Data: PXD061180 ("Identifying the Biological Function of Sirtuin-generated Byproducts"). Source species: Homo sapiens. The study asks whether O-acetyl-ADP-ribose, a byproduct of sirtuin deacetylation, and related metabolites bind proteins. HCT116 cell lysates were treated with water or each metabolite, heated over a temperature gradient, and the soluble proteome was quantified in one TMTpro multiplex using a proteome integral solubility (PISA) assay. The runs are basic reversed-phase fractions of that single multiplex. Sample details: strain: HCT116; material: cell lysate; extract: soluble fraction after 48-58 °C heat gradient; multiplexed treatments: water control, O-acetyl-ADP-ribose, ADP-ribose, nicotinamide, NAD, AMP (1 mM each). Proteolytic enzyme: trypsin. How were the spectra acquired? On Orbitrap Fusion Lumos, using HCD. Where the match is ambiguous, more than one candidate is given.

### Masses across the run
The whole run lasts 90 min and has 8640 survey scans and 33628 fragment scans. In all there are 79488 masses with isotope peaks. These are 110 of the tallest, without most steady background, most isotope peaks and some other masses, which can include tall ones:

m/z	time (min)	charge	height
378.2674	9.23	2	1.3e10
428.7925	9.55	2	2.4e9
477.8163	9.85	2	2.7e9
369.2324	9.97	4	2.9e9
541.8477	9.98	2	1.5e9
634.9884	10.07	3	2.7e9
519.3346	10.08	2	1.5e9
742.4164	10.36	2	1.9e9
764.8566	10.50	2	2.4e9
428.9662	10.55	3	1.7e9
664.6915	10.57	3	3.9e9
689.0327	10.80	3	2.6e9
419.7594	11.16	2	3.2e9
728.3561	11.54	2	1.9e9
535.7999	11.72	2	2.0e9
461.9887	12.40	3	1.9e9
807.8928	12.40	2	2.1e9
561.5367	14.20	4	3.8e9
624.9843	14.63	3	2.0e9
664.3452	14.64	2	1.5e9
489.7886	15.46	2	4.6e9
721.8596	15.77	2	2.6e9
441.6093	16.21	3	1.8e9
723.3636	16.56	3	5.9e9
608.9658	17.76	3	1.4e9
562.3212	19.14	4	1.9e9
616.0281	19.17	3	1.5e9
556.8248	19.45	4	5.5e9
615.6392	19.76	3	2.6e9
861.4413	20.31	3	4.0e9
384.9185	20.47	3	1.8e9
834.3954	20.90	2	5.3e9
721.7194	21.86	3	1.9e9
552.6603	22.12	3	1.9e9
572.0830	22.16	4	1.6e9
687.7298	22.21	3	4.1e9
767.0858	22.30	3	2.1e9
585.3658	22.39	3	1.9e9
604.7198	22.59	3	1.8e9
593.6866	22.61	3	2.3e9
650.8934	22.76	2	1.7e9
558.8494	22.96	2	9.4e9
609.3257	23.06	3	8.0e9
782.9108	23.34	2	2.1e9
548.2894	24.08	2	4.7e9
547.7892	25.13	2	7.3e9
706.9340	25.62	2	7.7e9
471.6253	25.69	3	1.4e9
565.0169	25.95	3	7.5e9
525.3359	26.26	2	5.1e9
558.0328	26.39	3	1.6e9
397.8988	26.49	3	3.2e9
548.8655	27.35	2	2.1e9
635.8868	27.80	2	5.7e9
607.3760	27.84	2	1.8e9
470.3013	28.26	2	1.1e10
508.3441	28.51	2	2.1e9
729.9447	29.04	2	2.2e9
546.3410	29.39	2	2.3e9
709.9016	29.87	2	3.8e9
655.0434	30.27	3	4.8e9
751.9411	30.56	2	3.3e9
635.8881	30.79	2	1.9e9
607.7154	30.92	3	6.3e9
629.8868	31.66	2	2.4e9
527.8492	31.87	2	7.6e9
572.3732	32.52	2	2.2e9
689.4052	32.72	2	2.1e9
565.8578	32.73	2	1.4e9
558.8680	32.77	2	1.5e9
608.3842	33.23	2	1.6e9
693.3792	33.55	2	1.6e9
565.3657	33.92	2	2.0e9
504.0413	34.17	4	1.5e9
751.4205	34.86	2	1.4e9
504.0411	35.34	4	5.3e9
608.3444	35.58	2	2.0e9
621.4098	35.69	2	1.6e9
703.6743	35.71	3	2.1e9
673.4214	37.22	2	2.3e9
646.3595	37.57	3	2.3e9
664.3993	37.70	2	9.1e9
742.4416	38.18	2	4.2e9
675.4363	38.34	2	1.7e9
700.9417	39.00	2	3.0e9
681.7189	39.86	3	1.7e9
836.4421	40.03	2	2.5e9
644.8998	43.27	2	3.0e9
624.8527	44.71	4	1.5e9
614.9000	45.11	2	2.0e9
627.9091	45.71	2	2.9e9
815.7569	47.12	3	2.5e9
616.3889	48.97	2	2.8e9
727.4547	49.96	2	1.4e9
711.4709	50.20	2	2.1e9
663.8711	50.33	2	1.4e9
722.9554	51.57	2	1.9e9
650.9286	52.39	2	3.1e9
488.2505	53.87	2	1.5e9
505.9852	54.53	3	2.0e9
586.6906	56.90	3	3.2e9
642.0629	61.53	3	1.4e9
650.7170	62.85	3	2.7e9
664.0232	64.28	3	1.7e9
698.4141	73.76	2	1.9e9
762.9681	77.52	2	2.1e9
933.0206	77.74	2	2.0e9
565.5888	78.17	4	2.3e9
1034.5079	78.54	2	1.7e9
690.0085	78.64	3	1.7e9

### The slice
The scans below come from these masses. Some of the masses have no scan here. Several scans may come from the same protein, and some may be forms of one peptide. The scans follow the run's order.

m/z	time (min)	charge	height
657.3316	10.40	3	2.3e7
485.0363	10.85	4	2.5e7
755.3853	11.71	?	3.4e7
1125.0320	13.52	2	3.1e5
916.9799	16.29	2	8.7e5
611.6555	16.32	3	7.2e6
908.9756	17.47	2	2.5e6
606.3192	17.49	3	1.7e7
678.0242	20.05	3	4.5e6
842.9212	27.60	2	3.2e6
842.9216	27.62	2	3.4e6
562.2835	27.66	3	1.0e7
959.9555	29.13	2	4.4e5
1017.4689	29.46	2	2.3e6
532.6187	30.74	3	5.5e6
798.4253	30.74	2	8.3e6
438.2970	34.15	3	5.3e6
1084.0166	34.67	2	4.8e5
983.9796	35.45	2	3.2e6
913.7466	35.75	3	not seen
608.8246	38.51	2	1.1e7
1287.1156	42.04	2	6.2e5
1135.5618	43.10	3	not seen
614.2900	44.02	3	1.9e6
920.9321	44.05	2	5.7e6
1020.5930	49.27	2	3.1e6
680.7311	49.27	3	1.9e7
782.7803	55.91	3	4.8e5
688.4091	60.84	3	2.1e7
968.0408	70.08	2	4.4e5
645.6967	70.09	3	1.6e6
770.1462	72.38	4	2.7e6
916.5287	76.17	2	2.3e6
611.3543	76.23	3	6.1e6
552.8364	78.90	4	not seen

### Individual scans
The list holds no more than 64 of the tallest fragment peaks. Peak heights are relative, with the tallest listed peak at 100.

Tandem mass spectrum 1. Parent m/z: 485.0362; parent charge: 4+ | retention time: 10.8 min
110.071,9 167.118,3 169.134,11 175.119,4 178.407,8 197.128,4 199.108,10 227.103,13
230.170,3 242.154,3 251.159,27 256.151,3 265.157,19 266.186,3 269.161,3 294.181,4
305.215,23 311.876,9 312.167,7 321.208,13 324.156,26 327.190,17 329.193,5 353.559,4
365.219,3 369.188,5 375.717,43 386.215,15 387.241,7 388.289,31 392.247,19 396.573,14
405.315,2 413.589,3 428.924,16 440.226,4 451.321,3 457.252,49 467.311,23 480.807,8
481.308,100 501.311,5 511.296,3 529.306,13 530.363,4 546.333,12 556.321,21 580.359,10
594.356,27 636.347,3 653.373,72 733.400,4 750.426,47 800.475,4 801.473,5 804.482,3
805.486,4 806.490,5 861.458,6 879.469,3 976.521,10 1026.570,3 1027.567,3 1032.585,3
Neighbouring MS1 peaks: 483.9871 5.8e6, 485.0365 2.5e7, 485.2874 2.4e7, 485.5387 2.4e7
Annotation:
| m/z | ion |
|---|---|
| 175.119 | y1 |
| 329.193 | y3 |
| 386.215 | y4 |
| 457.252 | y5 |
| 556.321 | y6 |
| 653.373 | y7 |
| 327.190 | y7++ |
| 750.426 | y8 |
| 375.717 | y8++ |
| 879.469 | y9 |
| 976.521 | y10 |
| 392.247 | b1 |
| 529.306 | b2 |
| 265.157 | b2++ |
| 481.308 | b3++ |
| 321.208 | b3+++ |
| 353.559 | b4+++ |
| 594.356 | b5++ |
| 396.573 | b5+++ |
| 428.924 | b6+++ |
| 312.167 | y3-NH3 |
| 369.188 | y4-NH3 |
| 440.226 | y5-NH3 |
| 636.347 | y7-NH3 |
| 733.400 | y8-NH3 |
| 861.458 | y9-H2O |
| 511.296 | b2-H2O |
| 256.151 | b2-H2O++ |
| 501.311 | a2 |
| 169.134 | PV-CO internal |
| 197.128 | PV internal |
| 199.108 | PE-CO internal |
| 227.103 | PE internal |
| 294.181 | PPV internal |
| 324.156 | PEP internal |
| 365.219 | PPVA internal |
| 530.363 | K[TMTpro]P internal |
| 110.071 | imm(H) |
| 305.215 | tag ion |
Leading candidate: [TMTpro]-SHK[TMTpro]PEPPVAGPGR
Assignment confidence: 0.99
Source protein: WD repeat-containing protein 70 (WDR70, Q9NW82)

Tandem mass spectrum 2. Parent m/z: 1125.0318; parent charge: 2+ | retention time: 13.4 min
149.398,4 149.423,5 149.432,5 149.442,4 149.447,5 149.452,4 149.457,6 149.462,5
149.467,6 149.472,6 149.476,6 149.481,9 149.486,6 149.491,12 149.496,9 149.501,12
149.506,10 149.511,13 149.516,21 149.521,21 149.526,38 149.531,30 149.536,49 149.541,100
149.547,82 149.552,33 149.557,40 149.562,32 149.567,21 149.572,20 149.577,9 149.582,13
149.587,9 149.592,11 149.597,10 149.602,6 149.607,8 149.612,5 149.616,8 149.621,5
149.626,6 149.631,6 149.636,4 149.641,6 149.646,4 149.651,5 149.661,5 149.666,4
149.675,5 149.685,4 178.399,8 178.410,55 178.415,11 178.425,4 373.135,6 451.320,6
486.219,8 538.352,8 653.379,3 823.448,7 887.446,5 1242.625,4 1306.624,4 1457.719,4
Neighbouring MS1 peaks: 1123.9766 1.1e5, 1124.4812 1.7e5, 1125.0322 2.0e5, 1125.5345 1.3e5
Annotation:
| m/z | ion |
|---|---|
| 451.320 | y1 |
| 538.352 | y2 |
| 653.379 | y3 |
| 887.446 | y5 |
| 1306.624 | y8 |
| 486.219 | b4 |
| 823.448 | y5-CH4SO |
| 1242.625 | y8-CH4SO |
| 1457.719 | y10-CH4SO |
Leading candidate: INEELESQYQQSM[Oxidation]DSK[TMTpro]
Assignment confidence: 0.55
Source protein: Small acidic protein (SMAP, O00193), if the peptide is right

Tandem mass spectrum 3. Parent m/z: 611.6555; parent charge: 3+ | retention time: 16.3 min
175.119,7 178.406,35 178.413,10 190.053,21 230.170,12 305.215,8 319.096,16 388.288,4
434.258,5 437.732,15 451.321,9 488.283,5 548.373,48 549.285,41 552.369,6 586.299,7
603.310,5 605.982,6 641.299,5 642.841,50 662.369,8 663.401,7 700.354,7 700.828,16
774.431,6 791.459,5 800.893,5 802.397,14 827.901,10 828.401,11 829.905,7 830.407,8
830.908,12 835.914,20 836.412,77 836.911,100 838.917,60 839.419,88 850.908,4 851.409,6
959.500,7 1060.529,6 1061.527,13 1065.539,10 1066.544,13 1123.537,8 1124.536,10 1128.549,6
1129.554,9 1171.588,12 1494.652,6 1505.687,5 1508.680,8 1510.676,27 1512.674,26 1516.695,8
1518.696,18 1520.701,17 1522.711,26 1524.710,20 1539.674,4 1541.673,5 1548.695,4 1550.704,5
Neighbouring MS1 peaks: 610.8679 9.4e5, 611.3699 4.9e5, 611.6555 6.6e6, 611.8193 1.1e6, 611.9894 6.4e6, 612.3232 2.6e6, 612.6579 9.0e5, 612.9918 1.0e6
Annotation:
| m/z | ion |
|---|---|
| 451.321 | y1 |
| 552.369 | y2 |
| 437.732 | y5++ |
| 1171.588 | y8 |
| 586.299 | y8++ |
| 642.841 | y9++ |
| 700.354 | y10++ |
| 434.258 | b1 |
| 549.285 | b2 |
| 662.369 | b3 |
| 959.500 | b6 |
| 605.982 | p-NH3+++ |
| 305.215 | tag ion |
Leading candidate: [TMTpro]-EDLPAENGETK[TMTpro] + a sodium ion in place of a proton (+21.982 Da) (site open)
Assignment confidence: 0.90
Source protein: Non-histone chromosomal protein HMG-14 (HMGN1, P05114)

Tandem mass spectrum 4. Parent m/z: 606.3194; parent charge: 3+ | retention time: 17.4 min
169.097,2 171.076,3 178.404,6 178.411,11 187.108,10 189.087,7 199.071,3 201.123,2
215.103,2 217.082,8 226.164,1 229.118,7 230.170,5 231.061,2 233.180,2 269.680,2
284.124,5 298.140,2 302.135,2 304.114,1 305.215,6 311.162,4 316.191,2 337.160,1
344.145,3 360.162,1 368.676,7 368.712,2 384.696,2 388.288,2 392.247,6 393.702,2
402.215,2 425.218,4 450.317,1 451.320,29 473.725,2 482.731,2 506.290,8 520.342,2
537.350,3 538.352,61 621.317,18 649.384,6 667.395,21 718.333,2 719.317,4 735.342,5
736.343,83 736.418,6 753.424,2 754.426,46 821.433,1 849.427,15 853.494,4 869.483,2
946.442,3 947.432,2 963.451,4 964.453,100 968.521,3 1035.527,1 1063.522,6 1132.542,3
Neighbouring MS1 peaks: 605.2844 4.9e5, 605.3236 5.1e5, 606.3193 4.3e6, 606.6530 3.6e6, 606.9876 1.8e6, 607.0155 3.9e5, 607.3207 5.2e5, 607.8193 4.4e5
Annotation:
| m/z | ion |
|---|---|
| 451.320 | y1 |
| 226.164 | y1++ |
| 538.352 | y2 |
| 269.680 | y2++ |
| 667.395 | y3 |
| 754.426 | y4 |
| 853.494 | y5 |
| 968.521 | y6 |
| 392.247 | b1 |
| 506.290 | b2 |
| 621.317 | b3 |
| 736.343 | b4 |
| 849.427 | b5 |
| 964.453 | b6 |
| 1063.522 | b7 |
| 520.342 | y2-H2O |
| 649.384 | y3-H2O |
| 736.418 | y4-H2O |
| 368.712 | y4-H2O++ |
| 718.333 | b4-H2O |
| 719.317 | b4-NH3 |
| 946.442 | b6-H2O |
| 947.432 | b6-NH3 |
| 1132.542 | b8-H2O |
| 821.433 | a5 |
| 1035.527 | a7 |
| 169.097 | VS-H2O internal |
| 187.108 | VS internal |
| 189.087 | SE-CO internal |
| 199.071 | SE-H2O internal |
| 201.123 | DL-CO internal |
| 215.103 | DV internal |
| 217.082 | SE internal |
| 229.118 | DL internal |
| 231.061 | DD internal |
| 284.124 | DVS-H2O internal |
| 302.135 | DVS internal |
| 304.114 | SES internal |
| 344.145 | DDL internal |
| 305.215 | tag ion |
Leading candidate: [TMTpro]-SNDDLDVSESK[TMTpro]
Assignment confidence: 0.99
Source protein: NAD-dependent protein deacetylase sirtuin-1 (SIRT1, Q96EB6)

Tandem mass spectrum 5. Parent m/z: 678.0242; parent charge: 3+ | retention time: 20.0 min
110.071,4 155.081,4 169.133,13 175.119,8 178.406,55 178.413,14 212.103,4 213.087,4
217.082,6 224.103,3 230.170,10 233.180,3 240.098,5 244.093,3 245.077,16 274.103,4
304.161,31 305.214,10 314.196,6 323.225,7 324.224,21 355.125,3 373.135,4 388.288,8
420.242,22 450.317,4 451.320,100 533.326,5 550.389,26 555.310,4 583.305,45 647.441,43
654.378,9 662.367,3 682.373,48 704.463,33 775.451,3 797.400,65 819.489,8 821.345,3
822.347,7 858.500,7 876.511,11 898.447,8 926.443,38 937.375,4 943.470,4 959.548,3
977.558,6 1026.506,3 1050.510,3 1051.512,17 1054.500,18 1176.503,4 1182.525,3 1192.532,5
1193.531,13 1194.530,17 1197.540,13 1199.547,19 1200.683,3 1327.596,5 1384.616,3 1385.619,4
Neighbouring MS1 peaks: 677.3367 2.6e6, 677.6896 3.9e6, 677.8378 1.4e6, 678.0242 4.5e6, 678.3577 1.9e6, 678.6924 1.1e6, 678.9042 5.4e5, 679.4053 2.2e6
Annotation:
| m/z | ion |
|---|---|
| 451.320 | y1 |
| 550.389 | y2 |
| 647.441 | y3 |
| 324.224 | y3++ |
| 704.463 | y4 |
| 819.489 | y5 |
| 876.511 | y6 |
| 977.558 | y7 |
| 420.242 | b1 |
| 583.305 | b2 |
| 682.373 | b3 |
| 797.400 | b4 |
| 926.443 | b5 |
| 1054.500 | b6 |
| 1327.596 | b9 |
| 1384.616 | b10 |
| 858.500 | y6-H2O |
| 959.548 | y7-H2O |
| 555.310 | a2 |
| 654.378 | a3 |
| 898.447 | a5 |
| 1026.506 | a6 |
| 155.081 | GP internal |
| 217.082 | DE-CO internal |
| 245.077 | DE internal |
| 274.103 | TGD internal |
| 355.125 | DEQ-H2O internal |
| 373.135 | DEQ internal |
| 305.214 | tag ion |
| 1385.619 | b10 isotope |
Leading candidate: [TMTpro]-DYVDEQTGDGPVK[TMTpro] with an M+1 precursor
Assignment confidence: 0.99
Source protein: Syndetin (VPS50, Q96JG6)

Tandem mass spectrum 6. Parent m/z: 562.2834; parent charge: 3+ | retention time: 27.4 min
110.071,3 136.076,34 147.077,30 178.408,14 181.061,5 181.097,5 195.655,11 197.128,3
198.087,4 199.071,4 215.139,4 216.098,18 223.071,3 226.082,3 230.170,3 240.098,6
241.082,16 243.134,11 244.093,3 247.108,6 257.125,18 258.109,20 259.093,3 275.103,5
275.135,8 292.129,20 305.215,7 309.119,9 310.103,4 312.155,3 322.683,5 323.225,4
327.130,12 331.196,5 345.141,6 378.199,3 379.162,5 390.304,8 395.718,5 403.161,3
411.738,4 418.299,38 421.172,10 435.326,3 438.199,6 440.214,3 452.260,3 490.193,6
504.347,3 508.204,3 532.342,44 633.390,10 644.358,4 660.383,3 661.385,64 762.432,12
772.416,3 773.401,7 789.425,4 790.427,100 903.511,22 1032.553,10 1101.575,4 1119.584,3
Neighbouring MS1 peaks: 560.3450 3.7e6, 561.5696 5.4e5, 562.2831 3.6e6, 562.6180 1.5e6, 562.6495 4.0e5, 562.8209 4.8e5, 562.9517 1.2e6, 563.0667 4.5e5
Annotation:
| m/z | ion |
|---|---|
| 147.077 | y1 |
| 275.135 | y2 |
| 438.199 | y3 |
| 418.299 | b1 |
| 532.342 | b2 |
| 661.385 | b3 |
| 790.427 | b4 |
| 903.511 | b5 |
| 1032.553 | b6 |
| 1119.584 | b7 |
| 257.125 | y2-H2O |
| 258.109 | y2-NH3 |
| 421.172 | y3-NH3 |
| 644.358 | b3-NH3 |
| 772.416 | b4-H2O |
| 773.401 | b4-NH3 |
| 1101.575 | b7-H2O |
| 390.304 | a1 |
| 504.347 | a2 |
| 633.390 | a3 |
| 762.432 | a4 |
| 198.087 | SQ-H2O internal |
| 215.139 | EL-CO internal |
| 216.098 | SQ internal |
| 226.082 | NE-H2O internal |
| 241.082 | EE-H2O internal |
| 243.134 | EL internal |
| 244.093 | NE internal |
| 259.093 | EE internal |
| 292.129 | QY internal |
| 327.130 | ESQ-H2O internal |
| 345.141 | ESQ internal |
| 379.162 | SQY internal |
| 508.204 | ESQY internal |
| 136.076 | imm(Y) |
| 305.215 | tag ion |
Leading candidate: [TMTpro]-INEELESQYQQ
Assignment confidence: 0.99
Source protein: Small acidic protein (SMAP, O00193)

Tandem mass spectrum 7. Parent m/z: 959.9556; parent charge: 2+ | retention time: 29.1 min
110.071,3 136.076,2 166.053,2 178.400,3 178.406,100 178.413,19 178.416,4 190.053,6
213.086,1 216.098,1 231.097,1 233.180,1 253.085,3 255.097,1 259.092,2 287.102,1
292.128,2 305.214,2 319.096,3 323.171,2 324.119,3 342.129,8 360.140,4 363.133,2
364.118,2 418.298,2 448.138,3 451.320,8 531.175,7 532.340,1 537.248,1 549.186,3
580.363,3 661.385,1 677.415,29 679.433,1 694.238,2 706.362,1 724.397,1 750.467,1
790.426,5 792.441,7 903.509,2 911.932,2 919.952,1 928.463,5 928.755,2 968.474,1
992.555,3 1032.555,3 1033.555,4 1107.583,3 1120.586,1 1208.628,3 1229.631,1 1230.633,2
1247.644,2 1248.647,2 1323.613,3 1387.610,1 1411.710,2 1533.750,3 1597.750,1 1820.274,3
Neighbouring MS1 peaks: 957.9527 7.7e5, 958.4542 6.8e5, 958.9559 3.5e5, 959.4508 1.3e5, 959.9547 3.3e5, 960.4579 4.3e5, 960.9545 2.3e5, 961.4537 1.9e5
Compared with scan 6, this peptide measures about 234.07 Da heavier. Recurring here: scan 6's b1, b2, b3, b4, b5 and b6.
Annotation:
| m/z | ion |
|---|---|
| 166.053 | y1 |
| 253.085 | y2 |
| 418.298 | b1 |
| 532.340 | b2 |
| 661.385 | b3 |
| 790.426 | b4 |
| 903.509 | b5 |
| 1032.555 | b6 |
| 1247.644 | b8 |
| 363.133 | y3-H2O |
| 364.118 | y3-NH3 |
| 1229.631 | b8-H2O |
| 136.076 | imm(Y) |
| 305.214 | tag ion |
| 1230.633 | b8-H2O isotope |
| 1248.647 | b8 isotope |
Leading candidate: [TMTpro]-INEELESQYQQSM[Oxidation]
Assignment confidence: 0.90
Source protein: Small acidic protein (SMAP, O00193)

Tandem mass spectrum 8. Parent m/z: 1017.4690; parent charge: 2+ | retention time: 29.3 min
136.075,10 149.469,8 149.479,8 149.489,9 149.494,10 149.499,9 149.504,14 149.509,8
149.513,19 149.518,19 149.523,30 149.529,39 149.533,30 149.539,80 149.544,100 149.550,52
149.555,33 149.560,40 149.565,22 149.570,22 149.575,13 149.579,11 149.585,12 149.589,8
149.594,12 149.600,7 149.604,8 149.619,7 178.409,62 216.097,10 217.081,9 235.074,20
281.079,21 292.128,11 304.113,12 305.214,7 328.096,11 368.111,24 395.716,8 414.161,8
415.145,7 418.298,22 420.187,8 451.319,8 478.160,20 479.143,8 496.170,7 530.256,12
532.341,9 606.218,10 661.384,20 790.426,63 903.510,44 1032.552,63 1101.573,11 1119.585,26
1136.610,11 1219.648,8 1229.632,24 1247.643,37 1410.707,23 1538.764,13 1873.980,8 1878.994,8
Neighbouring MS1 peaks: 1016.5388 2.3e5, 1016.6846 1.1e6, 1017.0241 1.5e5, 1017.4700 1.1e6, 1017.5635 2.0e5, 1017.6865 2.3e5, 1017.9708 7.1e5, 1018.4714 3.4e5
Against scan 7, this peptide measures about 115.03 Da heavier. Shared peaks include scan 7's b1, b2, b3, b4, b5, b6 and b8. Moved by the same mass: that scan's y1 to 281.079 (y2 here), y2 to 368.111 (y3 here).
Annotation:
| m/z | ion |
|---|---|
| 281.079 | y2 |
| 368.111 | y3 |
| 496.170 | y4 |
| 418.298 | b1 |
| 532.341 | b2 |
| 661.384 | b3 |
| 790.426 | b4 |
| 903.510 | b5 |
| 1032.552 | b6 |
| 1119.585 | b7 |
| 1247.643 | b8 |
| 1410.707 | b9 |
| 1538.764 | b10 |
| 217.081 | y2-CH4SO |
| 304.113 | y3-CH4SO |
| 478.160 | y4-H2O |
| 479.143 | y4-NH3 |
| 606.218 | y5-H2O |
| 1101.573 | b7-H2O |
| 1229.632 | b8-H2O |
| 1219.648 | a8 |
| 420.187 | QYQ internal |
| 136.075 | imm(Y) |
| 305.214 | tag ion |
Leading candidate: [TMTpro]-INEELESQYQQSM[Oxidation]D
Assignment confidence: 0.99
Source protein: Small acidic protein (SMAP, O00193)

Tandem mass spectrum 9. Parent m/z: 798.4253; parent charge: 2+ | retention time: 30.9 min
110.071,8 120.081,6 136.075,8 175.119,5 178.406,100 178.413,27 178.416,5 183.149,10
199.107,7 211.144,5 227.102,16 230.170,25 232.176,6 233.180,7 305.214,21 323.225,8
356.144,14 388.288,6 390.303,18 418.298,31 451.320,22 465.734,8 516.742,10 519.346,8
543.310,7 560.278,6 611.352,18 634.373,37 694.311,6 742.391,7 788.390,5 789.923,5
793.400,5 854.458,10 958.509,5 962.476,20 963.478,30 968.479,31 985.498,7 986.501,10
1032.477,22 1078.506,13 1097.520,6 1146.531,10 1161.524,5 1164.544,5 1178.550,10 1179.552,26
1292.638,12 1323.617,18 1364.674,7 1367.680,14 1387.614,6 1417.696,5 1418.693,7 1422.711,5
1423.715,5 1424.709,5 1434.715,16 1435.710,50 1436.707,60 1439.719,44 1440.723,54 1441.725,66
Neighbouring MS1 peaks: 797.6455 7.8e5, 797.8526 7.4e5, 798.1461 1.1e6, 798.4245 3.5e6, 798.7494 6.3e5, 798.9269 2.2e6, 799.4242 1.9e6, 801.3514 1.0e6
Annotation:
| m/z | ion |
|---|---|
| 451.320 | y1 |
| 611.352 | y2 |
| 742.391 | y3 |
| 962.476 | y5 |
| 1178.550 | y7 |
| 418.298 | b1 |
| 519.346 | b2 |
| 634.373 | b3 |
| 854.458 | b5 |
| 985.498 | b6 |
| 1161.524 | y7-NH3 |
| 390.303 | a1 |
| 136.075 | imm(Y) |
| 305.214 | tag ion |
Leading candidate: [TMTpro]-LTDYGMC[Carbamidomethyl]K[TMTpro]
Assignment confidence: 0.98
Source protein: Protein kinase C zeta type (PRKCZ, Q05513) (or a close relative)

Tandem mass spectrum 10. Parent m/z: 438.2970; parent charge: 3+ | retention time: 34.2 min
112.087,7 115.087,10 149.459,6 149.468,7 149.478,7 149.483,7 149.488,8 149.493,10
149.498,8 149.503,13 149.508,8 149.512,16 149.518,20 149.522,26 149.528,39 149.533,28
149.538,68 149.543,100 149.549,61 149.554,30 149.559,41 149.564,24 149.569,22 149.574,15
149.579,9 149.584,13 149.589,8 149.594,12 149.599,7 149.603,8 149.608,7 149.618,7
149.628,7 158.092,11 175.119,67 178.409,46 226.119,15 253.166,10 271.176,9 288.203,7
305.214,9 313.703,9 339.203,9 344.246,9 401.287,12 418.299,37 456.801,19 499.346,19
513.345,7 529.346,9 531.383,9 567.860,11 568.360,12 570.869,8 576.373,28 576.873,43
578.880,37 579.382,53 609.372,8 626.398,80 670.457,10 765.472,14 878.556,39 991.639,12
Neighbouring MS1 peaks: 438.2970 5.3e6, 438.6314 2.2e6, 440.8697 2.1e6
Annotation:
| m/z | ion |
|---|---|
| 175.119 | y1 |
| 288.203 | y2 |
| 401.287 | y3 |
| 529.346 | y4 |
| 626.398 | y5 |
| 313.703 | y5++ |
| 418.299 | b1 |
| 531.383 | b2 |
| 344.246 | b3++ |
| 456.801 | b5++ |
| 513.345 | b6++ |
| 158.092 | y1-NH3 |
| 271.176 | y2-NH3 |
| 609.372 | y5-NH3 |
| 765.472 | y6-NH3 |
| 878.556 | y7-NH3 |
| 670.457 | b3-NH3 |
| 339.203 | PQI internal |
| 112.087 | imm(R-NH3) |
| 305.214 | tag ion |
Leading candidate: [TMTpro]-LLRPQILR
Assignment confidence: 0.99
Source protein: von Willebrand factor A domain-containing protein 1 (VWA1, Q6PCB0)

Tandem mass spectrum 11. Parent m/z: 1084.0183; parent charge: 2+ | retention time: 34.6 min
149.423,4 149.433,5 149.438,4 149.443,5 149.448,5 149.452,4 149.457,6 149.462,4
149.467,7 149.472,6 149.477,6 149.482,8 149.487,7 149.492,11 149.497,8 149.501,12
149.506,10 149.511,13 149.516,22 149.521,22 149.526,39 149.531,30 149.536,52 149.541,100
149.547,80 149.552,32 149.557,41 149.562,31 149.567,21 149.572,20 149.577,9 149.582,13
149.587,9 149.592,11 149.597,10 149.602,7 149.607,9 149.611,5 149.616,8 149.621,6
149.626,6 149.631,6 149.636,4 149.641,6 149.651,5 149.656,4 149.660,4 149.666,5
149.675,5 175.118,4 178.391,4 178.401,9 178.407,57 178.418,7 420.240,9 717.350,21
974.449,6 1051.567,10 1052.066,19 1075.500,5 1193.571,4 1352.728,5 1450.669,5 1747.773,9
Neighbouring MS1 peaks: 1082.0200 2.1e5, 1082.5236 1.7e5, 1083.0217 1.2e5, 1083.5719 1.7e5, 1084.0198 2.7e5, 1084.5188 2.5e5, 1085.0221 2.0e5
Annotation:
| m/z | ion |
|---|---|
| 175.118 | y1 |
| 717.350 | y6 |
| 974.449 | y9 |
| 1747.773 | y16 |
| 420.240 | b1 |
| 1193.571 | b8 |
| 1450.669 | b11 |
| 1075.500 | p-NH3++ |
Leading candidate: [TMTpro]-DLGSSNWEAADLGNEER
Assignment confidence: 0.35
Source protein: Small acidic protein (SMAP, O00193), if the peptide is right

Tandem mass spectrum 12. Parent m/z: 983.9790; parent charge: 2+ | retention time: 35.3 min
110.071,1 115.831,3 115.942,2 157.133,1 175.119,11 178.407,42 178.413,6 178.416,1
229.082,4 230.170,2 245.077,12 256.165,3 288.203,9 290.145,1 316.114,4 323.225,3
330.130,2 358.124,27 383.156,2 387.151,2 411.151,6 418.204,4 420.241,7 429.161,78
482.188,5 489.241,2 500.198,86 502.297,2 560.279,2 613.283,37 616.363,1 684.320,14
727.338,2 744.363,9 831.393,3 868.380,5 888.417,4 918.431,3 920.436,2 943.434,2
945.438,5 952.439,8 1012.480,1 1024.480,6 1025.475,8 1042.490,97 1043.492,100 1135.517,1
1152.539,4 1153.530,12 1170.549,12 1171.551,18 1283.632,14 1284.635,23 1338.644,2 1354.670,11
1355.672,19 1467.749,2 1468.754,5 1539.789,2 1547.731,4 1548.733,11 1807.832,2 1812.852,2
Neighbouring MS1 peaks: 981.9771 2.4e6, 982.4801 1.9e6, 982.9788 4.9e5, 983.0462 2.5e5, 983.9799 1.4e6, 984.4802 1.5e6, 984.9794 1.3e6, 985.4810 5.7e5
Annotation:
| m/z | ion |
|---|---|
| 175.119 | y1 |
| 290.145 | y2 |
| 418.204 | y4 |
| 489.241 | y5 |
| 560.279 | y6 |
| 744.363 | y8 |
| 831.393 | y9 |
| 888.417 | y10 |
| 945.438 | y11 |
| 1042.490 | y12 |
| 1170.549 | y13 |
| 1283.632 | y14 |
| 1354.670 | y15 |
| 1467.749 | y16 |
| 229.082 | b2 |
| 358.124 | b3 |
| 429.161 | b4 |
| 500.198 | b5 |
| 613.283 | b6 |
| 684.320 | b7 |
| 727.338 | y8-NH3 |
| 1024.480 | y12-H2O |
| 1152.539 | y13-H2O |
| 1153.530 | y13-NH3 |
| 411.151 | b4-H2O |
| 482.188 | b5-H2O |
| 330.130 | a3 |
| 245.077 | DE internal |
| 256.165 | AAL internal |
| 316.114 | DEA internal |
| 387.151 | DEAA internal |
| 1043.492 | y12 isotope |
| 1171.551 | y13 isotope |
Leading candidate: [Acetyl]-ADEAALALQPGGSPSAAGADR
Assignment confidence: 0.99
Source protein: NAD-dependent protein deacetylase sirtuin-1 (SIRT1, Q96EB6)

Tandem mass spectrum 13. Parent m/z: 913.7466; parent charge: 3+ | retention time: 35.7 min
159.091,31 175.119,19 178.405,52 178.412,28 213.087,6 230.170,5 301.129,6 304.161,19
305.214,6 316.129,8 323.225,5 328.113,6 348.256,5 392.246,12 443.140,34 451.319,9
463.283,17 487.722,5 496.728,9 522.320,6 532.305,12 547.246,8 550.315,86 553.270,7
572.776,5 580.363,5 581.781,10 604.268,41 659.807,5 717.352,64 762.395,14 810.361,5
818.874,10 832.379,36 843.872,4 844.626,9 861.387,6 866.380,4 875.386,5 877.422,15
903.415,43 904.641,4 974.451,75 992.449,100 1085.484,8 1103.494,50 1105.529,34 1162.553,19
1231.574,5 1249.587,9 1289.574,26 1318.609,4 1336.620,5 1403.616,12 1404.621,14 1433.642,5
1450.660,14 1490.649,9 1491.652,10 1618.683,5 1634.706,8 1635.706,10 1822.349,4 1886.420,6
Annotation:
| m/z | ion |
|---|---|
| 175.119 | y1 |
| 304.161 | y2 |
| 547.246 | y4 |
| 604.268 | y5 |
| 717.352 | y6 |
| 832.379 | y7 |
| 903.415 | y8 |
| 974.451 | y9 |
| 1103.494 | y10 |
| 1289.574 | y11 |
| 1403.616 | y12 |
| 1490.649 | y13 |
| 1634.706 | y15 |
| 392.246 | b1 |
| 463.283 | b2 |
| 550.315 | b3 |
| 762.395 | b5 |
| 877.422 | b6 |
| 992.449 | b7 |
| 1105.529 | b8 |
| 1162.553 | b9 |
| 1249.587 | b10 |
| 1336.620 | b11 |
| 1450.660 | b12 |
| 1085.484 | y10-H2O |
| 532.305 | b3-H2O |
| 1231.574 | b10-H2O |
| 1318.609 | b11-H2O |
| 1433.642 | b12-NH3 |
| 522.320 | a3 |
| 213.087 | PD internal |
| 301.129 | NW internal |
| 316.129 | WE internal |
| 328.113 | PDD internal |
| 443.140 | PDDD internal |
| 159.091 | imm(W) |
| 305.214 | tag ion |
| 1404.621 | y12 isotope |
| 1491.652 | y13 isotope |
| 1635.706 | y15 isotope |
Leading candidate: [TMTpro]-SASPDDDLGSSNWEAADLGNEER
Assignment confidence: 0.99
Source protein: Small acidic protein (SMAP, O00193)

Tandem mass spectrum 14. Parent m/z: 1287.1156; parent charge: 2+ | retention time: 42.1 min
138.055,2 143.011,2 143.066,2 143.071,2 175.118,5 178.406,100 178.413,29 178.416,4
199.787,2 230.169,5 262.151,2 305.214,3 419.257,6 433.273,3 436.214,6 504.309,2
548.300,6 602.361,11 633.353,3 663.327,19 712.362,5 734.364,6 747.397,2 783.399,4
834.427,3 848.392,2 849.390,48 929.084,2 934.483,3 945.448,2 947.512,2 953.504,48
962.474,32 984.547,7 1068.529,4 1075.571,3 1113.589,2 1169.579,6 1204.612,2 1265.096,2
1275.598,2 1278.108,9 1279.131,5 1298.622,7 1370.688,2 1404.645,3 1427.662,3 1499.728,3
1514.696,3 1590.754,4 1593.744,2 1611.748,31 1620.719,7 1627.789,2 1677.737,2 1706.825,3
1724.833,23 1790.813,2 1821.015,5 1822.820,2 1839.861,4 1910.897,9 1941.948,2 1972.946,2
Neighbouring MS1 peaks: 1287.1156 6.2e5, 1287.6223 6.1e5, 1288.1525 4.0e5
Annotation:
| m/z | ion |
|---|---|
| 175.118 | y1 |
| 262.151 | y2 |
| 436.214 | y4 |
| 712.362 | y6 |
| 783.399 | y7 |
| 953.504 | y9 |
| 1068.529 | y10 |
| 1169.579 | y11 |
| 1298.622 | y12 |
| 1427.662 | y13 |
| 1514.696 | y14 |
| 1611.748 | y15 |
| 1724.833 | y16 |
| 1839.861 | y17 |
| 1910.897 | y18 |
| 419.257 | b1 |
| 548.300 | b2 |
| 663.327 | b3 |
| 734.364 | b4 |
| 849.390 | b5 |
| 962.474 | b6 |
| 1275.598 | b9 |
| 1404.645 | b10 |
| 1620.719 | b12 |
| 1677.737 | b13 |
| 1790.813 | b14 |
| 1593.744 | y15-H2O |
| 1706.825 | y16-H2O |
| 1822.820 | y17-NH3 |
| 945.448 | b6-NH3 |
| 934.483 | a6 |
| 1278.108 | p-H2O++ |
| 305.214 | tag ion |
Leading candidate: [TMTpro]-NEDADLPSEETDGIAYISSSR
Assignment confidence: 0.99
Source protein: Protein kinase C zeta type (PRKCZ, Q05513)

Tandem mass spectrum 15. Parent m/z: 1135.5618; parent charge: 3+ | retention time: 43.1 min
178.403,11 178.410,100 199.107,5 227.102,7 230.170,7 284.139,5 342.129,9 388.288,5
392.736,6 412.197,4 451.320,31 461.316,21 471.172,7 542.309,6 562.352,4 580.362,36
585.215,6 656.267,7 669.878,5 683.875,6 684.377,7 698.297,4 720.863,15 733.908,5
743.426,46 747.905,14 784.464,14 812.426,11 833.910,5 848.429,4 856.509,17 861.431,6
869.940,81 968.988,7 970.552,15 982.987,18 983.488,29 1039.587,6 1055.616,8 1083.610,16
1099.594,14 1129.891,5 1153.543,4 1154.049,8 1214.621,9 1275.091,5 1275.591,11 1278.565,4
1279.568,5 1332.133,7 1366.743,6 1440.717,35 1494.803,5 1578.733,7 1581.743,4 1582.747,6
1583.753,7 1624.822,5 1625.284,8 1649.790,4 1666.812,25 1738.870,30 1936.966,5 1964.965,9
Annotation:
| m/z | ion |
|---|---|
| 451.320 | y1 |
| 580.362 | y2 |
| 743.426 | y3 |
| 856.509 | y4 |
| 970.552 | y5 |
| 1099.594 | y6 |
| 1214.621 | y7 |
| 1440.717 | y9 |
| 720.863 | y9++ |
| 1666.812 | y11 |
| 833.910 | y11++ |
| 461.316 | b1 |
| 784.464 | b4 |
| 392.736 | b4++ |
| 1083.610 | b7 |
| 542.309 | b7++ |
| 1366.743 | b9 |
| 683.875 | b9++ |
| 1494.803 | b10 |
| 747.905 | b10++ |
| 812.426 | b11++ |
| 1738.870 | b12 |
| 869.940 | b12++ |
| 1964.965 | b14 |
| 982.987 | b14++ |
| 1153.543 | b17++ |
| 1275.091 | b19++ |
| 562.352 | y2-H2O |
| 1649.790 | y11-NH3 |
| 861.431 | b12-NH3++ |
| 1055.616 | a7 |
| 1936.966 | a14 |
| 1129.891 | p-NH3+++ |
| 199.107 | PT internal |
| 227.102 | PE internal |
| 284.139 | PW internal |
| 342.129 | EDP internal |
| 412.197 | PWQ internal |
| 471.172 | EDPE internal |
| 585.215 | PEDEN internal |
| 656.267 | PWQED internal |
| 698.297 | PEDENL internal |
| 684.377 | b9++ isotope |
| 983.488 | b14++ isotope |
| 1154.049 | b17++ isotope |
| 1275.591 | b19++ isotope |
Leading candidate: [TMTpro]-RPPEPTTPWQEDPEPEDENLYEK[TMTpro]
Assignment confidence: 0.99
Source protein: NADH dehydrogenase [ubiquinone] 1 beta subcomplex subunit 11, mitochondrial (NDUFB11, Q9NX14)

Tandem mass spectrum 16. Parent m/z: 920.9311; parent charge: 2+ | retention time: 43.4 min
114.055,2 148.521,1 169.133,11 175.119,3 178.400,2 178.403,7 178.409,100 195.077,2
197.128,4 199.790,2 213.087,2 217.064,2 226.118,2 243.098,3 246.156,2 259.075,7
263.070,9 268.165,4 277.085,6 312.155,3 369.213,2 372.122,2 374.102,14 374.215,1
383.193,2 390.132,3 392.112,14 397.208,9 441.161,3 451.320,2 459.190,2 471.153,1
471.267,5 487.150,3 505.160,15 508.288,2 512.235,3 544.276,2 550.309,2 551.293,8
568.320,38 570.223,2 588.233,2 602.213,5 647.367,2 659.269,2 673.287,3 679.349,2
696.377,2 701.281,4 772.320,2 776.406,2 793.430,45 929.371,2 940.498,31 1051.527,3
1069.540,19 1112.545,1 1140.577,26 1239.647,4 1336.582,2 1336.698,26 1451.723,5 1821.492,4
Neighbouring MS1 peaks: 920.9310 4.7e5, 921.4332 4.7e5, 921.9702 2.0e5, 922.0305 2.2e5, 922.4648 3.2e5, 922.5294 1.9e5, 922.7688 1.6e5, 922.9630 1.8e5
Annotation:
| m/z | ion |
|---|---|
| 175.119 | y1 |
| 246.156 | y2 |
| 374.215 | y4 |
| 471.267 | y5 |
| 568.320 | y6 |
| 696.377 | y7 |
| 793.430 | y8 |
| 940.498 | y9 |
| 1069.540 | y10 |
| 1140.577 | y11 |
| 1239.647 | y12 |
| 1336.698 | y13 |
| 1451.723 | y14 |
| 114.055 | b1 |
| 243.098 | b2 |
| 390.132 | b3 |
| 505.160 | b4 |
| 602.213 | b5 |
| 701.281 | b6 |
| 772.320 | b7 |
| 551.293 | y6-NH3 |
| 679.349 | y7-NH3 |
| 776.406 | y8-NH3 |
| 1051.527 | y10-H2O |
| 372.122 | b3-H2O |
| 441.161 | b4-CH4SO |
| 487.150 | b4-H2O |
| 673.287 | a6 |
| 169.133 | PV-CO internal |
| 197.128 | PV internal |
| 213.087 | DP internal |
| 226.118 | PQ internal |
| 259.075 | EM[Oxidation]-H2O internal |
| 263.070 | M[Oxidation]D internal |
| 268.165 | PVA internal |
| 277.085 | EM[Oxidation] internal |
| 312.155 | DPV internal |
| 374.102 | EM[Oxidation]D-H2O internal |
| 383.193 | DPVA internal |
| 392.112 | EM[Oxidation]D internal |
| 397.208 | PVAE internal |
| 459.190 | M[Oxidation]DPV internal |
| 544.276 | PVAEF internal |
Leading candidate: [Acetyl]-AEM[Oxidation]DPVAEFPQPPGAAR
Assignment confidence: 0.99
Source protein: Phosphopantothenate--cysteine ligase (PPCS, Q9HAB8)

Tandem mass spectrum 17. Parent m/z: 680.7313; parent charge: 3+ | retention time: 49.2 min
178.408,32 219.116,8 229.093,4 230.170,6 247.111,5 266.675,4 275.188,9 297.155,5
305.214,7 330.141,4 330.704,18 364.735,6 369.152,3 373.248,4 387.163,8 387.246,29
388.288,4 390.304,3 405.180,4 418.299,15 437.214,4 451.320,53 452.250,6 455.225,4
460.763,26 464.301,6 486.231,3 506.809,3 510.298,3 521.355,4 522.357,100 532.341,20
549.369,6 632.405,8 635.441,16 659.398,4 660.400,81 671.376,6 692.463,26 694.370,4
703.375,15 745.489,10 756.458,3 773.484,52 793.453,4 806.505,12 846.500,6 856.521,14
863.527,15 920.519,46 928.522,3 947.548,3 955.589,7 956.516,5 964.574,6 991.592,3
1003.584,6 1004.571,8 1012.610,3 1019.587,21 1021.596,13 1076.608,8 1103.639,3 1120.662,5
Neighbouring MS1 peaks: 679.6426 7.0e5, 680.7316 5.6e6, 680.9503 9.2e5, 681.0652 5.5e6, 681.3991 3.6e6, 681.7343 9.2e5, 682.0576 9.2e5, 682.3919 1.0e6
Annotation:
| m/z | ion |
|---|---|
| 451.320 | y1 |
| 522.357 | y2 |
| 635.441 | y3 |
| 692.463 | y4 |
| 806.505 | y5 |
| 863.527 | y6 |
| 964.574 | y7 |
| 1021.596 | y8 |
| 1120.662 | y9 |
| 418.299 | b1 |
| 532.341 | b2 |
| 660.400 | b3 |
| 773.484 | b4 |
| 920.519 | b5 |
| 1019.587 | b6 |
| 1076.608 | b7 |
| 846.500 | y6-NH3 |
| 947.548 | y7-NH3 |
| 1003.584 | y8-H2O |
| 1004.571 | y8-NH3 |
| 1103.639 | y9-NH3 |
| 756.458 | b4-NH3 |
| 856.521 | b5-CH4SO |
| 955.589 | b6-CH4SO |
| 1012.610 | b7-CH4SO |
| 390.304 | a1 |
| 632.405 | a3 |
| 745.489 | a4 |
| 991.592 | a6 |
| 659.398 | p-CH4SO+++ |
| 219.116 | M[Oxidation]V-CO internal |
| 229.093 | GNG internal |
| 247.111 | M[Oxidation]V internal |
| 330.141 | GTGN internal |
| 405.180 | M[Oxidation]VGT internal |
| 305.214 | tag ion |
Leading candidate: [TMTpro]-LNQIM[Oxidation]VGTGNGLAK[TMTpro]
Assignment confidence: 0.99
Source protein: WD repeat-containing protein 70 (WDR70, Q9NW82)

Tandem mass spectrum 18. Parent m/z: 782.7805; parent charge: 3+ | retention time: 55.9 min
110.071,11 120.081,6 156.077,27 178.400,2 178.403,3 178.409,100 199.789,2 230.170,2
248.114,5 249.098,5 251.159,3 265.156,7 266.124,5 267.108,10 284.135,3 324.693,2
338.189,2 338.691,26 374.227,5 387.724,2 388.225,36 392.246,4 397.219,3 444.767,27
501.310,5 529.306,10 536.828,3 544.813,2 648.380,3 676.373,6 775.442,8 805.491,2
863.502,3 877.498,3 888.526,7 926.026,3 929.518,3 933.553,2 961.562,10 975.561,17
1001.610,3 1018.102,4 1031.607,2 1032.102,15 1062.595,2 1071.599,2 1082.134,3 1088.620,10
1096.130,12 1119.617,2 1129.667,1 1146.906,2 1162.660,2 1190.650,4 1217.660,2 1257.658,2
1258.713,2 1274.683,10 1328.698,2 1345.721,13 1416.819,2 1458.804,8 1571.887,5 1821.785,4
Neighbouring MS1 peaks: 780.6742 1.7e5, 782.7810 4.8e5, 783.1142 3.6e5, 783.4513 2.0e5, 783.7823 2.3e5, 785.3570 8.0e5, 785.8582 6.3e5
Annotation:
| m/z | ion |
|---|---|
| 156.077 | y1 |
| 284.135 | y2 |
| 397.219 | y3 |
| 1088.620 | y9 |
| 544.813 | y9++ |
| 1217.660 | y10 |
| 1274.683 | y11 |
| 1345.721 | y12 |
| 1458.804 | y13 |
| 1571.887 | y14 |
| 392.246 | b1 |
| 529.306 | b2 |
| 265.156 | b2++ |
| 676.373 | b3 |
| 338.691 | b3++ |
| 775.442 | b4 |
| 388.225 | b4++ |
| 888.526 | b5 |
| 444.767 | b5++ |
| 1001.610 | b6 |
| 501.310 | b6++ |
| 536.828 | b7++ |
| 1129.667 | b8 |
| 1258.713 | b9 |
| 877.498 | b13++ |
| 926.026 | b14++ |
| 975.561 | b15++ |
| 1032.102 | b16++ |
| 1096.130 | b17++ |
| 266.124 | y2-H2O |
| 267.108 | y2-NH3 |
| 1071.599 | y9-NH3 |
| 1257.658 | y11-NH3 |
| 1328.698 | y12-NH3 |
| 648.380 | a3 |
| 110.071 | imm(H) |
| 120.081 | imm(F) |
Leading candidate: [TMTpro]-SHFVLIAGEPLREPVIQH
Assignment confidence: 0.99
Source protein: Pirin (PIR, O00625)

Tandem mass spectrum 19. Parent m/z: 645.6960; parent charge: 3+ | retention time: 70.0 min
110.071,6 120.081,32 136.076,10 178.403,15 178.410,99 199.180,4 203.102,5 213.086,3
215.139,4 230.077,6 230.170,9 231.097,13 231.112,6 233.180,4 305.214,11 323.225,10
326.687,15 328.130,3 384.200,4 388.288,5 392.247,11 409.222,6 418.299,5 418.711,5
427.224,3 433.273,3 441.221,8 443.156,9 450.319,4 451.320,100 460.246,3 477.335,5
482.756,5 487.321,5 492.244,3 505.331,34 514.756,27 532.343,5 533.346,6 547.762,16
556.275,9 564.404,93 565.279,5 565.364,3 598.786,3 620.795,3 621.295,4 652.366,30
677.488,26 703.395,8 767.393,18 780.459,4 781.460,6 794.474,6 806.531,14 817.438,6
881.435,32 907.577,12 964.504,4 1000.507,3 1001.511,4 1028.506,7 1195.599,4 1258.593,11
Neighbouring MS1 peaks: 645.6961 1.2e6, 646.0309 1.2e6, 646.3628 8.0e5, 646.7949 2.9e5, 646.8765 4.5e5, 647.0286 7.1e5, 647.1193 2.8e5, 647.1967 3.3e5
Annotation:
| m/z | ion |
|---|---|
| 451.320 | y1 |
| 564.404 | y2 |
| 677.488 | y3 |
| 806.531 | y4 |
| 907.577 | y5 |
| 392.247 | b1 |
| 505.331 | b2 |
| 652.366 | b3 |
| 767.393 | b4 |
| 881.435 | b5 |
| 1028.506 | b6 |
| 1258.593 | b8 |
| 487.321 | b2-H2O |
| 703.395 | b4-CH4SO |
| 817.438 | b5-CH4SO |
| 964.504 | b6-CH4SO |
| 477.335 | a2 |
| 1000.507 | a6 |
| 203.102 | TE-CO internal |
| 213.086 | TE-H2O internal |
| 230.077 | DN internal |
| 231.097 | TE internal |
| 120.081 | imm(F) |
| 305.214 | tag ion |
Leading candidate: [TMTpro]-SIM[Oxidation]DNFTEIIK[TMTpro]
Assignment confidence: 0.99
Source protein: Mediator of RNA polymerase II transcription subunit 22 (MED22, Q15528)

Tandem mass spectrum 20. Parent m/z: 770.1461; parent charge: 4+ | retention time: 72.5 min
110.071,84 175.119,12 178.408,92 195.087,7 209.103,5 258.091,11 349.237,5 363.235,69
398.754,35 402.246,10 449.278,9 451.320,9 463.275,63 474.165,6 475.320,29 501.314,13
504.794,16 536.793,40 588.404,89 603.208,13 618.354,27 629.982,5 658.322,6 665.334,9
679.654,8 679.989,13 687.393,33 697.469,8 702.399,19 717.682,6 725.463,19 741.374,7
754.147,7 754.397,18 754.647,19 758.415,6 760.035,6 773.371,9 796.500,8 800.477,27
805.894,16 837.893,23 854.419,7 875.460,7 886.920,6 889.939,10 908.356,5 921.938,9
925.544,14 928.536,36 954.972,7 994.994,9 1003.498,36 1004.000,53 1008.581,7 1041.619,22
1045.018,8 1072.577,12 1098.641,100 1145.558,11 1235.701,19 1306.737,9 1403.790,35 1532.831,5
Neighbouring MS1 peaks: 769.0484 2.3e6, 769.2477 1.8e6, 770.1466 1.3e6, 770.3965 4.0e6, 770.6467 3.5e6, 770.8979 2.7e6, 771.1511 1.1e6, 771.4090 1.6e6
Annotation:
| m/z | ion |
|---|---|
| 175.119 | y1 |
| 402.246 | y3 |
| 501.314 | y4 |
| 687.393 | y5 |
| 800.477 | y6 |
| 928.536 | y7 |
| 1041.619 | y8 |
| 1098.641 | y9 |
| 1235.701 | y10 |
| 618.354 | y10++ |
| 1306.737 | y11 |
| 1403.790 | y12 |
| 702.399 | y12++ |
| 1532.831 | y13 |
| 954.972 | y16++ |
| 1003.498 | y17++ |
| 475.320 | b2 |
| 588.404 | b3 |
| 725.463 | b4 |
| 363.235 | b4++ |
| 796.500 | b5 |
| 398.754 | b5++ |
| 925.544 | b6 |
| 463.275 | b6++ |
| 1072.577 | b7 |
| 536.793 | b7++ |
| 665.334 | b9++ |
| 773.371 | b11++ |
| 837.893 | b12++ |
| 921.938 | b14++ |
| 679.654 | b16+++ |
| 760.035 | b18+++ |
| 994.994 | y17-NH3++ |
| 1008.581 | b7-CH4SO |
| 697.469 | a4 |
| 754.147 | p-CH4SO++++ |
| 195.087 | HG internal |
| 209.103 | HA internal |
| 258.091 | PC[Carbamidomethyl] internal |
| 474.165 | PC[Carbamidomethyl]SE internal |
| 603.208 | PC[Carbamidomethyl]SEE internal |
| 110.071 | imm(H) |
| 679.989 | b16+++ isotope |
| 754.397 | p-CH4SO++++ isotope |
| 754.647 | p-CH4SO++++ 2nd isotope |
| 1004.000 | y17++ isotope |
Leading candidate: [TMTpro]-GILHAEM[Oxidation]PC[Carbamidomethyl]SEEPAHGLQLWVNLR
Assignment confidence: 0.99
Source protein: Pirin (PIR, O00625)

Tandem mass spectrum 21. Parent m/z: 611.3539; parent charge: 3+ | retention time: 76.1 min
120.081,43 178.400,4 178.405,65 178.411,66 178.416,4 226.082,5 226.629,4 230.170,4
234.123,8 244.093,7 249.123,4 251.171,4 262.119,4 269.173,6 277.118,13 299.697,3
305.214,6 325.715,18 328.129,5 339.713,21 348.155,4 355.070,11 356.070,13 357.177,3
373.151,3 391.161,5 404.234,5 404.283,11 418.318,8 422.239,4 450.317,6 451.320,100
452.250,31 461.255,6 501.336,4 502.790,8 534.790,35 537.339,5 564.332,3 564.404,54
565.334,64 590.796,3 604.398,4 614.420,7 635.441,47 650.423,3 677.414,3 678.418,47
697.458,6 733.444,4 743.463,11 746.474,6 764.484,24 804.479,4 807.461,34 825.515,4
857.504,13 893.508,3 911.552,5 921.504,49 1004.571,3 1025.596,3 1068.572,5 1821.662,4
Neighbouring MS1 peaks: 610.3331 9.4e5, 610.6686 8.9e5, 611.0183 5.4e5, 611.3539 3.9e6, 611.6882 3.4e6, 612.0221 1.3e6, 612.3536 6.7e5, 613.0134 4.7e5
Annotation:
| m/z | ion |
|---|---|
| 451.320 | y1 |
| 564.404 | y2 |
| 635.441 | y3 |
| 764.484 | y4 |
| 911.552 | y5 |
| 1025.596 | y6 |
| 452.250 | b1 |
| 565.334 | b2 |
| 678.418 | b3 |
| 807.461 | b4 |
| 921.504 | b5 |
| 1068.572 | b6 |
| 746.474 | y4-H2O |
| 501.336 | b2-CH4SO |
| 614.420 | b3-CH4SO |
| 743.463 | b4-CH4SO |
| 857.504 | b5-CH4SO |
| 1004.571 | b6-CH4SO |
| 537.339 | a2 |
| 650.423 | a3 |
| 893.508 | a5 |
| 226.082 | EN-H2O internal |
| 234.123 | NF-CO internal |
| 244.093 | EN internal |
| 249.123 | FE-CO internal |
| 262.119 | NF internal |
| 277.118 | FE internal |
| 348.155 | FEA internal |
| 357.177 | IEN internal |
| 373.151 | ENF-H2O internal |
| 391.161 | ENF internal |
| 120.081 | imm(F) |
| 305.214 | tag ion |
Leading candidate: [TMTpro]-M[Oxidation]IIENFEALK[TMTpro]
Assignment confidence: 0.99
Source protein: RNA-binding protein 26 (RBM26, Q5T8P6)

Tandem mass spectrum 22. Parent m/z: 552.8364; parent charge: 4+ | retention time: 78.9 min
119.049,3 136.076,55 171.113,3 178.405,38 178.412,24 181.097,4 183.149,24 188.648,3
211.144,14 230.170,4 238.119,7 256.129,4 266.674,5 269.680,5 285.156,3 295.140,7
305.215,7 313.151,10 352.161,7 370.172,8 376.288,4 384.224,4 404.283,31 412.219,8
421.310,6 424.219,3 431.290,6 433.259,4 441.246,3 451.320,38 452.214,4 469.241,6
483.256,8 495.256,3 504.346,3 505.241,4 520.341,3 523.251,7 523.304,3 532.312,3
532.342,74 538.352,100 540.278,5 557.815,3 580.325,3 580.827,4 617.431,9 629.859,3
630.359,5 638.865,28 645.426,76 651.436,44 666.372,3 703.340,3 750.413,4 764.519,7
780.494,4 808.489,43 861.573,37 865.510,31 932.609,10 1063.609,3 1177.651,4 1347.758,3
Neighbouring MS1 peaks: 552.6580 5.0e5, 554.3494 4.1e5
Annotation:
| m/z | ion |
|---|---|
| 451.320 | y1 |
| 538.352 | y2 |
| 269.680 | y2++ |
| 651.436 | y3 |
| 764.519 | y4 |
| 861.573 | y5 |
| 431.290 | y5++ |
| 932.609 | y6 |
| 404.283 | b1 |
| 532.342 | b2 |
| 645.426 | b3 |
| 808.489 | b4 |
| 865.510 | b5 |
| 1063.609 | b7 |
| 1177.651 | b8 |
| 1347.758 | b10 |
| 520.341 | y2-H2O |
| 376.288 | a1 |
| 504.346 | a2 |
| 617.431 | a3 |
| 780.494 | a4 |
| 171.113 | VA internal |
| 183.149 | PI-CO internal |
| 211.144 | PI internal |
| 238.119 | GPT-H2O internal |
| 256.129 | GPT internal |
| 285.156 | NVA internal |
| 295.140 | PTN-H2O internal |
| 313.151 | PTN internal |
| 370.172 | GPTN internal |
| 412.219 | PTNV internal |
| 483.256 | PTNVA internal |
| 136.076 | imm(Y) |
| 305.215 | tag ion |
Leading candidate: [TMTpro]-VQLYGPTNVAPIISK[TMTpro]
Assignment confidence: 0.99
Source protein: Copine-7 (CPNE7, Q9UBL6)

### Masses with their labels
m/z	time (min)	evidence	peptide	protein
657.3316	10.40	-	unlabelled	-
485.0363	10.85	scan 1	[TMTpro]-SHK[TMTpro]PEPPVAGPGR	WDR70
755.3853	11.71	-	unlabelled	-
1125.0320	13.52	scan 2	INEELESQYQQSM[Oxidation]DSK[TMTpro] (uncertain)	SMAP, if the peptide is right
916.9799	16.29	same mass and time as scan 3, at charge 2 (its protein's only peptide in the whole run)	[TMTpro]-EDLPAENGETK[TMTpro] plus a sodium ion in place of a proton (+21.982 Da), site not determined	HMGN1 (rests on one peptide)
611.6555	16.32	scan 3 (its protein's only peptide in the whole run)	[TMTpro]-EDLPAENGETK[TMTpro] + a sodium ion in place of a proton (+21.982 Da) (site open)	HMGN1 (rests on one peptide)
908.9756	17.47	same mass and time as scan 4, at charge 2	[TMTpro]-SNDDLDVSESK[TMTpro]	SIRT1
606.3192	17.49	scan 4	[TMTpro]-SNDDLDVSESK[TMTpro]	SIRT1
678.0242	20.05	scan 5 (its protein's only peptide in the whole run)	[TMTpro]-DYVDEQTGDGPVK[TMTpro] with an M+1 precursor	VPS50 (rests on one peptide)
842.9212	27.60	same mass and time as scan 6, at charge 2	[TMTpro]-INEELESQYQQ	SMAP
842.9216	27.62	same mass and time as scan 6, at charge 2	[TMTpro]-INEELESQYQQ	SMAP
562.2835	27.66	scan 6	[TMTpro]-INEELESQYQQ	SMAP
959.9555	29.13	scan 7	[TMTpro]-INEELESQYQQSM[Oxidation]	SMAP
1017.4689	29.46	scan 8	[TMTpro]-INEELESQYQQSM[Oxidation]D	SMAP
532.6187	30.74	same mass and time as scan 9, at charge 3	[TMTpro]-LTDYGMC[Carbamidomethyl]K[TMTpro]	PRKCZ (or a close relative)
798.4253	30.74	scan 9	[TMTpro]-LTDYGMC[Carbamidomethyl]K[TMTpro]	PRKCZ (or a close relative)
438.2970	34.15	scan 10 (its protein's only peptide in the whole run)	[TMTpro]-LLRPQILR	VWA1 (rests on one peptide)
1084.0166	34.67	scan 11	[TMTpro]-DLGSSNWEAADLGNEER (only a guess)	SMAP, if the peptide is right
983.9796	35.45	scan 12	[Acetyl]-ADEAALALQPGGSPSAAGADR	SIRT1
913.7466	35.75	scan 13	[TMTpro]-SASPDDDLGSSNWEAADLGNEER	SMAP
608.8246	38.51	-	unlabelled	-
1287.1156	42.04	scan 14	[TMTpro]-NEDADLPSEETDGIAYISSSR	PRKCZ
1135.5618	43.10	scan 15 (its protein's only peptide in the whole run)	[TMTpro]-RPPEPTTPWQEDPEPEDENLYEK[TMTpro]	NDUFB11 (rests on one peptide)
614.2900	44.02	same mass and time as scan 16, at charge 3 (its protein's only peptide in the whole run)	[Acetyl]-AEM[Oxidation]DPVAEFPQPPGAAR	PPCS (rests on one peptide)
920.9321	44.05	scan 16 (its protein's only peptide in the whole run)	[Acetyl]-AEM[Oxidation]DPVAEFPQPPGAAR	PPCS (rests on one peptide)
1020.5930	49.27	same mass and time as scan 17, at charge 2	[TMTpro]-LNQIM[Oxidation]VGTGNGLAK[TMTpro]	WDR70
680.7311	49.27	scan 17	[TMTpro]-LNQIM[Oxidation]VGTGNGLAK[TMTpro]	WDR70
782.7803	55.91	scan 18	[TMTpro]-SHFVLIAGEPLREPVIQH	PIR
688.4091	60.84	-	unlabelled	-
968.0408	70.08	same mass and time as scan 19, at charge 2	[TMTpro]-SIM[Oxidation]DNFTEIIK[TMTpro]	MED22
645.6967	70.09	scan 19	[TMTpro]-SIM[Oxidation]DNFTEIIK[TMTpro]	MED22
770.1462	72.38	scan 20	[TMTpro]-GILHAEM[Oxidation]PC[Carbamidomethyl]SEEPAHGLQLWVNLR	PIR
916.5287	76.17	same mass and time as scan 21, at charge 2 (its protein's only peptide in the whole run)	[TMTpro]-M[Oxidation]IIENFEALK[TMTpro]	RBM26 (rests on one peptide)
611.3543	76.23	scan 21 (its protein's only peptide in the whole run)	[TMTpro]-M[Oxidation]IIENFEALK[TMTpro]	RBM26 (rests on one peptide)
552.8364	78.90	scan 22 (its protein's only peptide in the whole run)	[TMTpro]-VQLYGPTNVAPIISK[TMTpro]	CPNE7 (rests on one peptide)

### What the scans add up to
- Scans 1 and 17: 2 peptides of WD repeat-containing protein 70 (WDR70, Q9NW82). These scans cover residues 483-496 and 561-573 of its 654 residues.
- Scans 4 and 12: 2 peptides of NAD-dependent protein deacetylase sirtuin-1 (SIRT1, Q96EB6). These scans cover residues 2-22 and 562-572 of its 747 residues.
- Scans 6, 7, 8 and 13: 4 peptides of Small acidic protein (SMAP, O00193). These scans cover residues 15-37 and 76-89 of its 183 residues. Scans 2 and 11 may belong here too.
- Scans 9 and 14: 2 peptides of Protein kinase C zeta type (PRKCZ, Q05513). These scans cover residues 199-219 and 392-399 of its 592 residues. 1 of the peptides could also come from a close relative.
- Scans 18 and 20: 2 peptides of Pirin (PIR, O00625). These scans cover residues 98-121 and 236-253 of its 290 residues.